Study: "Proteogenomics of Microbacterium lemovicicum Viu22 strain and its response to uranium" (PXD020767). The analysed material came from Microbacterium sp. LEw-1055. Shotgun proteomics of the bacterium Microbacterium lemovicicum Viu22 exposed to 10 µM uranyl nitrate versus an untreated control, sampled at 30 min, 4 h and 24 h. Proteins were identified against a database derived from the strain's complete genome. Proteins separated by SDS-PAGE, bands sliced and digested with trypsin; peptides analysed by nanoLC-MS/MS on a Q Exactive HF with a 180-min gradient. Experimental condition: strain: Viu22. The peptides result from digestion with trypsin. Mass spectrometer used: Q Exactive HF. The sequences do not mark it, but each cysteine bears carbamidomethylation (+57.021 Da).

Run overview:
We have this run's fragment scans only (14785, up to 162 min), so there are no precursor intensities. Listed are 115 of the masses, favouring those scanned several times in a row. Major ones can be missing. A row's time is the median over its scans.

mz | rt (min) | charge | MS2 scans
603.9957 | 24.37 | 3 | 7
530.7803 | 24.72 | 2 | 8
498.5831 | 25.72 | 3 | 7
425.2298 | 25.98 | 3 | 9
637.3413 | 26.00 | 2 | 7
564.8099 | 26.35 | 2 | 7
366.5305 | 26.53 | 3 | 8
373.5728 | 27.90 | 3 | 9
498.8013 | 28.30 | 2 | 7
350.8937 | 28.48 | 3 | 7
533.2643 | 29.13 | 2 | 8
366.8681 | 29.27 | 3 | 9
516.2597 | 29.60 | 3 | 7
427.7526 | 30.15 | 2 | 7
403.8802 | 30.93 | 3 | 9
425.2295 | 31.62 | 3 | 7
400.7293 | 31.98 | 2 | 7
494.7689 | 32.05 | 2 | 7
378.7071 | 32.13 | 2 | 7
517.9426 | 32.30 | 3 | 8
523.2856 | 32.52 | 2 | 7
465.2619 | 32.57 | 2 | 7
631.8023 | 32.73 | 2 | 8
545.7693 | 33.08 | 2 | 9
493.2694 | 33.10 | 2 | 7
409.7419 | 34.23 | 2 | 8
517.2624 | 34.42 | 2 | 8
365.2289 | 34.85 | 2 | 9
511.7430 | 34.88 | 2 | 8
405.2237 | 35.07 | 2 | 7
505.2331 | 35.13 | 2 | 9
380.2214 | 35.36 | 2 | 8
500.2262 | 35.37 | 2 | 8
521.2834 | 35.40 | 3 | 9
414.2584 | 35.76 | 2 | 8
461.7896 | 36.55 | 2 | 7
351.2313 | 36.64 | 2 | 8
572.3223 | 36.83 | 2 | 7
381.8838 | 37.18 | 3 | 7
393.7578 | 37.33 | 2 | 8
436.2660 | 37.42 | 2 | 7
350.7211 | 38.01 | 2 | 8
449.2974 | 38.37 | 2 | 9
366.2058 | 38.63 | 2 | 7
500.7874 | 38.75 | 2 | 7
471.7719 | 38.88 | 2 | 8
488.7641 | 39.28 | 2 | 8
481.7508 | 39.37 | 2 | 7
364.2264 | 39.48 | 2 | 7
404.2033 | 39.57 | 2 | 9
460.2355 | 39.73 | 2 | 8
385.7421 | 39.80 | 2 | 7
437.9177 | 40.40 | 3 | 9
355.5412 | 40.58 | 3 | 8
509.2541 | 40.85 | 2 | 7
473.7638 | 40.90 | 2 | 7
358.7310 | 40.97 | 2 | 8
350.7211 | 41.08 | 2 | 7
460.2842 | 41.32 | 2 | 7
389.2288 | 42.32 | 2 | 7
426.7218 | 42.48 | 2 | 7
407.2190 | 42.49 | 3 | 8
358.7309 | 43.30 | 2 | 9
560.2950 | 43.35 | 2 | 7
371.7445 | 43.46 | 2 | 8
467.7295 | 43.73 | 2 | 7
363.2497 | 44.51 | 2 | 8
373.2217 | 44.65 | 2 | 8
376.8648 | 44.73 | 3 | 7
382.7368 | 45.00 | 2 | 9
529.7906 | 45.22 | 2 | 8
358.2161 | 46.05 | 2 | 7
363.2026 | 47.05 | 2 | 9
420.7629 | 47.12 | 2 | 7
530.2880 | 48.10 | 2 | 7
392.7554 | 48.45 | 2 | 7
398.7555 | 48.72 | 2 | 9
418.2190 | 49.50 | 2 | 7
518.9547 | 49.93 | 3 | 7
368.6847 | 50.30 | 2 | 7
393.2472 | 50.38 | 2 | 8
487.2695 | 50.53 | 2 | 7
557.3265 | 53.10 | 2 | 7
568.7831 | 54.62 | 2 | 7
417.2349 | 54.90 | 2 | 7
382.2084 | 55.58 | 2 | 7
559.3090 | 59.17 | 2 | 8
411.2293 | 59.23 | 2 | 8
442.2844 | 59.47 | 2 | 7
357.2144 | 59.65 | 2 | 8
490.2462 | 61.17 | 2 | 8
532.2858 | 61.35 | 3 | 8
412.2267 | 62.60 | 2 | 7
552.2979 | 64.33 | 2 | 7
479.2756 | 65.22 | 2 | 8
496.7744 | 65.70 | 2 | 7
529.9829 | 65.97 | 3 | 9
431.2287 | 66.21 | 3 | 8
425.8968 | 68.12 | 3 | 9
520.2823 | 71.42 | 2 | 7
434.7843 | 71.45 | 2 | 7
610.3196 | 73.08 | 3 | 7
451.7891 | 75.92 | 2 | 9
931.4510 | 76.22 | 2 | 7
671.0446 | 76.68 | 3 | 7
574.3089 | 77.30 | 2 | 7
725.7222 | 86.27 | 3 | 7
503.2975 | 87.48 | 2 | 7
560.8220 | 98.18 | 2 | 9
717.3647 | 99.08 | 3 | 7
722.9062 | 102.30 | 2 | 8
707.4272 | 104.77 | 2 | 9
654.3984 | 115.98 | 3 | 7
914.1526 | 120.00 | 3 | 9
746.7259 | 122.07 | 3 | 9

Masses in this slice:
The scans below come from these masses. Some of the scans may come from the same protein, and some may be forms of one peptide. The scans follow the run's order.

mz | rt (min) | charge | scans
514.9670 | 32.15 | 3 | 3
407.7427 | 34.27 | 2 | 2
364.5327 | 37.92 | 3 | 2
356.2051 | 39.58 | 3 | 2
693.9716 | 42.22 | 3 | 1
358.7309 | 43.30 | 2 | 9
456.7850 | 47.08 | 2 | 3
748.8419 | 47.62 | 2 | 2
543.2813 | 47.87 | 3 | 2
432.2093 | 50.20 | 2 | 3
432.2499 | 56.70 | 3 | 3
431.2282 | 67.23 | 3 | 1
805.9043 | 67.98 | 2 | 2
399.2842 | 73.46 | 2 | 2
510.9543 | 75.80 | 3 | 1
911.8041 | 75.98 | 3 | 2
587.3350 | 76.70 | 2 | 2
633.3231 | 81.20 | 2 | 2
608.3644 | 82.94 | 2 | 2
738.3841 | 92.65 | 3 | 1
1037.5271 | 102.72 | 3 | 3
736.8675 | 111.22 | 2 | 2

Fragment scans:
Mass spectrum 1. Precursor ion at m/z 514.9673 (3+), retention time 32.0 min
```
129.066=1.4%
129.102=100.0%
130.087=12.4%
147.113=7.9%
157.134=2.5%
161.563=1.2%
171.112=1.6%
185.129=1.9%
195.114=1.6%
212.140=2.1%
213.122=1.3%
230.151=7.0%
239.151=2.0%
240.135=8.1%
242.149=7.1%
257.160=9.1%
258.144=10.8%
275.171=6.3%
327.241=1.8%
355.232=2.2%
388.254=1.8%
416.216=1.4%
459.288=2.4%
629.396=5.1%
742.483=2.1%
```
Assigned peaks: 147.113 (y1); 275.171 (y2); 388.254 (y3); 459.288 (y4); 629.396 (y6); 742.483 (y7); 230.151 (b2); 416.216 (b4); 129.102 (y1-H2O); 130.087 (y1-NH3); 257.160 (y2-H2O); 258.144 (y2-NH3); 212.140 (b2-H2O); 213.122 (b2-NH3); 242.149 (internal-GLA); 355.232 (internal-LGLA)
Possible sequences:
- TKADQEKLGLAIQK	firm, 99%

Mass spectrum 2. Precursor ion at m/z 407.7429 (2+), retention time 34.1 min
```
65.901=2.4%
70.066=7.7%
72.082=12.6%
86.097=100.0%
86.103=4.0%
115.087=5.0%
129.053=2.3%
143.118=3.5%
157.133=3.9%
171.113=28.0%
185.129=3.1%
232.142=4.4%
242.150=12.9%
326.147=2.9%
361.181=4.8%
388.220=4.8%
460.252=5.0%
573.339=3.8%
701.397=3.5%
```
Assigned peaks: 232.142 (y2); 361.181 (y3); 460.252 (y4); 573.339 (y5); 701.397 (y7); 171.113 (b2); 242.150 (b3); 143.118 (a2); 157.133 (internal-AL-CO); 185.129 (internal-AL); 72.082 (imm. V); 86.097 (imm. L/I)
Possible sequences:
- LGALVERG	firm, 99%

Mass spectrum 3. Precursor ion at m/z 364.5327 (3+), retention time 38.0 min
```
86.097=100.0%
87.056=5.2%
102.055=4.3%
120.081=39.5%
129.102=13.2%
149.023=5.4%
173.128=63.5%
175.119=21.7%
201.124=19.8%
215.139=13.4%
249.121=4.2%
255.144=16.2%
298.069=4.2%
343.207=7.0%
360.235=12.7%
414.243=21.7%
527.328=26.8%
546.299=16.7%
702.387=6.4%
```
Assigned peaks: 175.119 (y1); 360.235 (y3); 702.387 (y7); 546.299 (b5); 343.207 (y3-NH3); 215.139 (a2); 86.097 (imm. L/I); 102.055 (imm. E); 120.081 (imm. F)
Possible sequences:
- LEFGVADGKR	good, 90%

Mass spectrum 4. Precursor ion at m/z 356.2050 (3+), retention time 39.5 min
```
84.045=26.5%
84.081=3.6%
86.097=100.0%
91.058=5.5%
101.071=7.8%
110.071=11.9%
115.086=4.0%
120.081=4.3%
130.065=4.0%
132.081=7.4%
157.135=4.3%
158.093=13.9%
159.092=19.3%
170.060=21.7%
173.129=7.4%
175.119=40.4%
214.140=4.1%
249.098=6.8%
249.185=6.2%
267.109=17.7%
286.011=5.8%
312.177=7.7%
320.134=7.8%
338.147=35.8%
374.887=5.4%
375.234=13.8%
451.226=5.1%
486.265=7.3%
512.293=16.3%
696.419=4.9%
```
Assigned peaks: 175.119 (y1); 375.234 (y3); 267.109 (b2); 338.147 (b3); 451.226 (b4); 158.093 (y1-NH3); 486.265 (y4-NH3); 249.098 (b2-H2O); 320.134 (b3-H2O); 84.045 (imm. E-H2O); 86.097 (imm. L/I); 101.071 (imm. Q); 110.071 (imm. H)
Possible sequences:
- EHAILQSLR	firm, 99%

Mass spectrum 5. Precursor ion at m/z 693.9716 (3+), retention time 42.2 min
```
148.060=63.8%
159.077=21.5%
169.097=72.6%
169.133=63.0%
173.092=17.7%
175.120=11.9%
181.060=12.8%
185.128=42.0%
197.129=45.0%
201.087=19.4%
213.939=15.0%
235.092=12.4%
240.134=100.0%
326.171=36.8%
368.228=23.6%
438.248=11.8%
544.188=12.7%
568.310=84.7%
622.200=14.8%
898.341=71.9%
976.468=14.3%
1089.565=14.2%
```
Assigned peaks: nothing assigned
Possible sequences: unassigned

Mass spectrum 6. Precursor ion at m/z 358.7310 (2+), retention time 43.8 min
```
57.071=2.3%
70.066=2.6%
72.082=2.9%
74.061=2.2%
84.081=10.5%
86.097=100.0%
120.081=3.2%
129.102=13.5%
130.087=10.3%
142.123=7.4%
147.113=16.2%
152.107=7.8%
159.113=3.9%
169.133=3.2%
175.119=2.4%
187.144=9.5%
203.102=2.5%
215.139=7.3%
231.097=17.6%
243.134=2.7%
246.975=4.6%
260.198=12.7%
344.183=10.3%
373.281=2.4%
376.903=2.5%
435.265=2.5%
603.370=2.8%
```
Assigned peaks: nothing assigned
Possible sequences: unassigned

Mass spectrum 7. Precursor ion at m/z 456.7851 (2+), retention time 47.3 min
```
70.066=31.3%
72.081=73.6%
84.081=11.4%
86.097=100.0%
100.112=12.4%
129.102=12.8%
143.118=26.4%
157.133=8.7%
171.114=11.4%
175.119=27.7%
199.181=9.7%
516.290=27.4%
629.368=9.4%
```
Assigned peaks: 175.119 (y1); 516.290 (y5); 629.368 (y6); 171.114 (b2); 143.118 (a2); 72.081 (imm. V); 86.097 (imm. L/I)
Possible sequences:
- VALLAAAQR	firm, 99%

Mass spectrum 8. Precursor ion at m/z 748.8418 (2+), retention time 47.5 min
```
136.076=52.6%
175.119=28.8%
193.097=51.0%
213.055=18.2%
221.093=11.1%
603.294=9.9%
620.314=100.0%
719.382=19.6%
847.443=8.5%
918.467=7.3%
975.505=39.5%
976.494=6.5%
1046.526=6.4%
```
Assigned peaks: 175.119 (y1); 620.314 (y5); 719.382 (y6); 847.443 (y7); 918.467 (y8); 975.505 (y9); 1046.526 (y10); 221.093 (b2); 603.294 (y5-NH3); 193.097 (a2); 136.076 (imm. Y)
Possible sequences:
- GYDDAGAQVPGYQR	firm, 99%

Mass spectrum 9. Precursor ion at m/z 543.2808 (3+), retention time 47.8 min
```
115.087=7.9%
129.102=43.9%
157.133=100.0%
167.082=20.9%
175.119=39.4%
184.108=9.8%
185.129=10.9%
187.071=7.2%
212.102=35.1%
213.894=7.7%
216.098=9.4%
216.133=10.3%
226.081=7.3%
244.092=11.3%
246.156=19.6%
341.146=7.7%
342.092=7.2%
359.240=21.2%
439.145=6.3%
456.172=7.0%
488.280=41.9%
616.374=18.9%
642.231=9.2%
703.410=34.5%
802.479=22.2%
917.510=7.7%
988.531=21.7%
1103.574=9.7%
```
Assigned peaks: 175.119 (y1); 246.156 (y2); 359.240 (y3); 488.280 (y4); 616.374 (y5); 703.410 (y6); 802.479 (y7); 917.510 (y8); 988.531 (y9); 1103.574 (y10); 185.129 (b2); 157.133 (a2); 184.108 (internal-PN-CO); 187.071 (internal-DA); 212.102 (internal-PN); 216.098 (internal-NE-CO); 216.133 (internal-SK); 226.081 (internal-NE-H2O); 244.092 (internal-NE); 341.146 (internal-PNE); 456.172 (internal-PNED)
Possible sequences:
- ALPNEDADVSKEIAR	firm, 99%

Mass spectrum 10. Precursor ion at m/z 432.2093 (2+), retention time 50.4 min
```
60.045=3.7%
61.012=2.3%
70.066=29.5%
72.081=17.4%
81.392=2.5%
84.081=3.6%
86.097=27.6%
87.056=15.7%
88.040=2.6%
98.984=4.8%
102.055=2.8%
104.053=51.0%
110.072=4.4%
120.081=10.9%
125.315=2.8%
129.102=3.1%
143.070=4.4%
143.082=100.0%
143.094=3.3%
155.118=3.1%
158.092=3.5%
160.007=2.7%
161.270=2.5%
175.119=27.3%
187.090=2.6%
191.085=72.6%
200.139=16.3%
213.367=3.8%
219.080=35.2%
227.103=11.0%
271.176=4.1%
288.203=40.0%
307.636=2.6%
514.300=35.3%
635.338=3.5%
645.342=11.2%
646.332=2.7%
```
Assigned peaks: 175.119 (y1); 288.203 (y2); 514.300 (y4); 645.342 (y5); 219.080 (b2); 158.092 (y1-NH3); 271.176 (y2-NH3); 60.045 (a1); 191.085 (a2); 227.103 (internal-PE); 70.066 (imm. P); 86.097 (imm. L/I); 102.055 (imm. E); 104.053 (imm. M)
Possible sequences:
- SMMPEIR	firm, 98%

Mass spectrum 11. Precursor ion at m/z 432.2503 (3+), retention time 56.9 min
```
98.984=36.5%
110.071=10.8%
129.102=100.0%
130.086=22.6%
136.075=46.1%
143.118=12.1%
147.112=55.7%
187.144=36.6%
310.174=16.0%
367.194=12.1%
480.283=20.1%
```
Assigned peaks: 147.112 (y1); 310.174 (y2); 367.194 (y3); 480.283 (y4); 129.102 (y1-H2O); 130.086 (y1-NH3); 136.075 (imm. Y)
Possible sequences:
- SKNGLLTTLGYK	good, 90%

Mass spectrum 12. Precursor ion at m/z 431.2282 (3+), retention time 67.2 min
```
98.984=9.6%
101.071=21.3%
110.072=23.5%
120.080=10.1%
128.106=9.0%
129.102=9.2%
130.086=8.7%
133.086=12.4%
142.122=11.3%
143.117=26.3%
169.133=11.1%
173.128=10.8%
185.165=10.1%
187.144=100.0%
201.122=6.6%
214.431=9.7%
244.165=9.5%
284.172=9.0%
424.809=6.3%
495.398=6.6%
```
Assigned peaks: nothing assigned
Possible sequences: no reliable match

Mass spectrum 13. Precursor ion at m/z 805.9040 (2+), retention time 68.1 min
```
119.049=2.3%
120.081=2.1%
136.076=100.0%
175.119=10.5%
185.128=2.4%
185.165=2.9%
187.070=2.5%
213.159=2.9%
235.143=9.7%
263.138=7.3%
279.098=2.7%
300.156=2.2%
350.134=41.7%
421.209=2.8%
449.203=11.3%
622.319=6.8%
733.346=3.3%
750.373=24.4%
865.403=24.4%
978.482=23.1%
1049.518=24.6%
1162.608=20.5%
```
Assigned peaks: 175.119 (y1); 622.319 (y6); 750.373 (y7); 865.403 (y8); 978.482 (y9); 1049.518 (y10); 1162.608 (y11); 187.070 (b2); 350.134 (b3); 449.203 (b4); 733.346 (y7-NH3); 421.209 (a4); 185.128 (internal-LA); 185.165 (internal-VL-CO); 213.159 (internal-VL); 235.143 (internal-YV-CO); 263.138 (internal-YV); 279.098 (internal-DY); 300.156 (internal-AID); 136.076 (imm. Y)
Possible sequences:
- ADYVLAIDQGTTSTR	firm, 99%

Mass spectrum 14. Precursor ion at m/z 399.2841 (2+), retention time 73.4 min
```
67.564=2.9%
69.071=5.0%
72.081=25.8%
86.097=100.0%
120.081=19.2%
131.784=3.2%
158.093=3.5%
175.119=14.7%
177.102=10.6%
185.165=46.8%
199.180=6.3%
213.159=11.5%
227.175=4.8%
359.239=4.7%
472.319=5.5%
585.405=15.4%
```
Assigned peaks: 175.119 (y1); 359.239 (y3); 472.319 (y4); 585.405 (y5); 213.159 (b2); 158.093 (y1-NH3); 185.165 (a2); 199.180 (internal-LL-CO); 227.175 (internal-LL); 72.081 (imm. V); 86.097 (imm. L/I)
Possible sequences:
- IVLLLAR	firm, 98%

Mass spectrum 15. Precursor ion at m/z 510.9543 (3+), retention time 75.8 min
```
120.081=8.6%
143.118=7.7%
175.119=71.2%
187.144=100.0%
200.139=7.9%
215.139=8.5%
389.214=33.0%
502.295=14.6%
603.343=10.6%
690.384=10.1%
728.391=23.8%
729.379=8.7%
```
Assigned peaks: 175.119 (y1); 389.214 (y3); 502.295 (y4); 603.343 (y5); 690.384 (y6); 215.139 (b2); 728.391 (b6); 187.144 (a2)
Possible sequences:
- TIIRDELSTIVDR	firm, 99%

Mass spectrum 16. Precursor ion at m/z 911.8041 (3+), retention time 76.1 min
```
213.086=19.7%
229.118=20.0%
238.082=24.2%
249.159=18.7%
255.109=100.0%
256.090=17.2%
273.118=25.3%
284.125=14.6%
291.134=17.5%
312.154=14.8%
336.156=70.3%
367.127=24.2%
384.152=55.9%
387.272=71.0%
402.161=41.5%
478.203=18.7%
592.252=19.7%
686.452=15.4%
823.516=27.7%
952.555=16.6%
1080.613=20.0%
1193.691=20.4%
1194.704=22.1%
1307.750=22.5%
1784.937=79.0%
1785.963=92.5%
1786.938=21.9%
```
Assigned peaks: 387.272 (y3); 686.452 (y6); 823.516 (y7); 952.555 (y8); 1080.613 (y9); 1193.691 (y10); 1307.750 (y11); 1784.937 (y16); 273.118 (b3); 402.161 (b4); 255.109 (b3-H2O); 256.090 (b3-NH3); 384.152 (b4-H2O); 229.118 (internal-EV); 284.125 (internal-PGE); 336.156 (internal-TAY); 478.203 (internal-PGEGH); 1194.704 (y10 13C)
Possible sequences:
- NGTEVTAYIPGEGHNLQEHSLVLVR	good, 90%

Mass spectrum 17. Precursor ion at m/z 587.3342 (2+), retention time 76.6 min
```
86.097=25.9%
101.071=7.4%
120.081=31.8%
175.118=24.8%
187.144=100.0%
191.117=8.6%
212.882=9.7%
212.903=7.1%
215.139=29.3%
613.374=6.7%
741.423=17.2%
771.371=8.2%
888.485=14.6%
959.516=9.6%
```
Assigned peaks: 175.118 (y1); 613.374 (y5); 741.423 (y7); 888.485 (y8); 959.516 (y9); 215.139 (b2); 187.144 (a2); 86.097 (imm. L/I); 120.081 (imm. F)
Possible sequences:
- TIAFGAPLVER	firm, 99%

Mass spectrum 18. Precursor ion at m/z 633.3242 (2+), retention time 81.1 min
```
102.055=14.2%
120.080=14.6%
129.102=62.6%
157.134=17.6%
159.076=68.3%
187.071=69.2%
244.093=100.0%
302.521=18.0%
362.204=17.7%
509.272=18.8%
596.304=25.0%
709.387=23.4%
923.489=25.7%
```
Assigned peaks: 362.204 (y4); 509.272 (y5); 596.304 (y6); 709.387 (y7); 923.489 (y9); 187.071 (b2); 244.093 (b3); 129.102 (y1-H2O); 159.076 (a2); 120.080 (imm. F)
Possible sequences:
- DAGVDVLSFGGTK	firm, 99%

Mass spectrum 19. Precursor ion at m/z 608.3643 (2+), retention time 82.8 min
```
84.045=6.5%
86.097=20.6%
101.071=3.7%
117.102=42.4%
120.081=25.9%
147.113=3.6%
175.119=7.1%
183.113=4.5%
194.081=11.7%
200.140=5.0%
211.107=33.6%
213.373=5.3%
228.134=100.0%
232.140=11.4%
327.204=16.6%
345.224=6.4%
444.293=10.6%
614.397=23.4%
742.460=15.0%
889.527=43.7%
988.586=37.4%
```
Assigned peaks: 175.119 (y1); 232.140 (y2); 345.224 (y3); 444.293 (y4); 614.397 (y6); 742.460 (y7); 889.527 (y8); 988.586 (y9); 228.134 (b2); 327.204 (b3); 211.107 (b2-NH3); 200.140 (a2); 84.045 (imm. Q-NH3); 86.097 (imm. L/I); 101.071 (imm. Q); 120.081 (imm. F)
Possible sequences:
- VQVFQGIVIGR	firm, 99%

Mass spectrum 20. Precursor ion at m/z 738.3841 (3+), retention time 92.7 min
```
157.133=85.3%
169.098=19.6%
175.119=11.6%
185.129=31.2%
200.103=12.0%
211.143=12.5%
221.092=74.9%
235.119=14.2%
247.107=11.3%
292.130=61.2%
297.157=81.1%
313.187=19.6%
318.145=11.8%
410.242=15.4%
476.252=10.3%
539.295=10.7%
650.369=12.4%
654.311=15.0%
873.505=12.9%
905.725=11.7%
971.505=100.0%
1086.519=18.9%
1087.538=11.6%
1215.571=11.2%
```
Assigned peaks: 175.119 (y1); 650.369 (y6); 971.505 (y9); 1086.519 (y10); 1215.571 (y11); 185.129 (b2); 476.252 (b5); 157.133 (a2); 169.098 (internal-PA); 200.103 (internal-AQ); 211.143 (internal-LP); 221.092 (internal-YG); 235.119 (internal-PH); 292.130 (internal-YGA); 297.157 (internal-PAQ); 313.187 (internal-AQL); 410.242 (internal-LPAQ); 654.311 (internal-PAQLED)
Possible sequences:
- ALYGALPAQLEDPHSFASGLR	good, 90%

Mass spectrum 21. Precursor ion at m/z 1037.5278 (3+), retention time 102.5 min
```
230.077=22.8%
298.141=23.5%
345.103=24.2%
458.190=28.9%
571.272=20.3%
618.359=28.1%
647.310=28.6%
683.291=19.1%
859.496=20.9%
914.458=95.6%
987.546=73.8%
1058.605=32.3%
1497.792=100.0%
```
Assigned peaks: 618.359 (y6); 859.496 (y9); 987.546 (y11); 1058.605 (y12); 1497.792 (y17); 458.190 (b4); 571.272 (b5); 683.291 (b6-NH3); 230.077 (internal-DN); 298.141 (internal-PEA); 345.103 (internal-DDN)
Possible sequences:
- LDDNLEPLGPGTYLDPEAAAAGAAAVASQGKK	tentative, 60%

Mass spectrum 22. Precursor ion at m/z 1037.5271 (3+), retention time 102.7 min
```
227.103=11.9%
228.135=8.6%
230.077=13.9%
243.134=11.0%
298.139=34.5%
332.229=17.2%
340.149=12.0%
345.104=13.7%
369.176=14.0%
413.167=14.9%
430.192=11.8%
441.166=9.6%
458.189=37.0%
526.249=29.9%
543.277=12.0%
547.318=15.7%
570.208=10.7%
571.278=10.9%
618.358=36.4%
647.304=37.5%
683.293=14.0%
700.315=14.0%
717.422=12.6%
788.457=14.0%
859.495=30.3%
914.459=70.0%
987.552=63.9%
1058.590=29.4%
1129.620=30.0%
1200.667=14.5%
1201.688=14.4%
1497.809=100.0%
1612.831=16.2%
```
Assigned peaks: 332.229 (y3); 547.318 (y5); 618.358 (y6); 717.422 (y7); 788.457 (y8); 859.495 (y9); 987.552 (y11); 1058.590 (y12); 1129.620 (y13); 1200.667 (y14); 1497.809 (y17); 1612.831 (y18); 458.189 (b4); 571.278 (b5); 700.315 (b6); 441.166 (b4-NH3); 683.293 (b6-NH3); 430.192 (a4); 543.277 (a5); 227.103 (internal-EP); 228.135 (internal-NL); 230.077 (internal-DN); 243.134 (internal-LE); 298.139 (internal-PEA); 345.104 (internal-DDN); 369.176 (internal-PEAA); 413.167 (internal-DPEA); 647.304 (internal-PGTYLD)
Possible sequences:
- LDDNLEPLGPGTYLDPEAAAAGAAAVASQGKK	good, 90%

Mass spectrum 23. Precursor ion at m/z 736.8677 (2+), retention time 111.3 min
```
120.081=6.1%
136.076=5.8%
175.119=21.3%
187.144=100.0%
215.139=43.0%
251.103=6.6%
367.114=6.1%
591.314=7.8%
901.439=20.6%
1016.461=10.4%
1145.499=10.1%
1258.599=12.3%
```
Assigned peaks: 175.119 (y1); 591.314 (y5); 901.439 (y7); 1016.461 (y8); 1145.499 (y9); 1258.599 (y10); 215.139 (b2); 187.144 (a2); 251.103 (internal-YS); 120.081 (imm. F); 136.076 (imm. Y)
Possible sequences:
- TLLEDFYSSIER	firm, 99%

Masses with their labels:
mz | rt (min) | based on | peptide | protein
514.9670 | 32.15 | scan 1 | TKADQEKLGLAIQK | -
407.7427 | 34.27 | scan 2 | LGALVERG | -
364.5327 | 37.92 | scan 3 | LEFGVADGKR | Cold-shock protein (A0A147ESF3)
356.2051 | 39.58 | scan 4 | EHAILQSLR | -
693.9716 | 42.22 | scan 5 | unlabelled | -
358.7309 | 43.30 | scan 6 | unlabelled | -
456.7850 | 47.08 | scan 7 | VALLAAAQR | -
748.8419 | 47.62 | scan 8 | GYDDAGAQVPGYQR | -
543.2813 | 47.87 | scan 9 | ALPNEDADVSKEIAR | -
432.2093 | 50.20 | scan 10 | SMMPEIR | glpK
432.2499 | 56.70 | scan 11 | SKNGLLTTLGYK | glpK
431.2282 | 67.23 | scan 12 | unlabelled | -
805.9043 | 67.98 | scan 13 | ADYVLAIDQGTTSTR | glpK
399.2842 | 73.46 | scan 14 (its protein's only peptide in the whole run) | IVLLLAR | Membrane protein (A0A147F7Z5) (rests on one peptide)
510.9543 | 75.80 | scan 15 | TIIRDELSTIVDR | -
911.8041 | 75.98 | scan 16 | NGTEVTAYIPGEGHNLQEHSLVLVR | rpsL
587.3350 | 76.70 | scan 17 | TIAFGAPLVER | DEAD/DEAH box helicase (A0AAD3X2T5)
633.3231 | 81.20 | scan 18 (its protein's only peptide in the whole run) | DAGVDVLSFGGTK | Threonine aldolase (A0A147EZV4) (rests on one peptide)
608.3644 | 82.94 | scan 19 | VQVFQGIVIGR | -
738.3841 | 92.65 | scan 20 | ALYGALPAQLEDPHSFASGLR | -
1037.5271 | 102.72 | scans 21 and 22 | LDDNLEPLGPGTYLDPEAAAAGAAAVASQGKK | -
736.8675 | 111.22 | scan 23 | TLLEDFYSSIER | -

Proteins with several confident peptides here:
- Scans 10, 11 and 13: 3 peptides of Glycerol kinase (glpK, A0A147EXN0, Microbacterium testaceum). These scans cover residues 2-16, 213-219 and 282-293 of its 503 residues.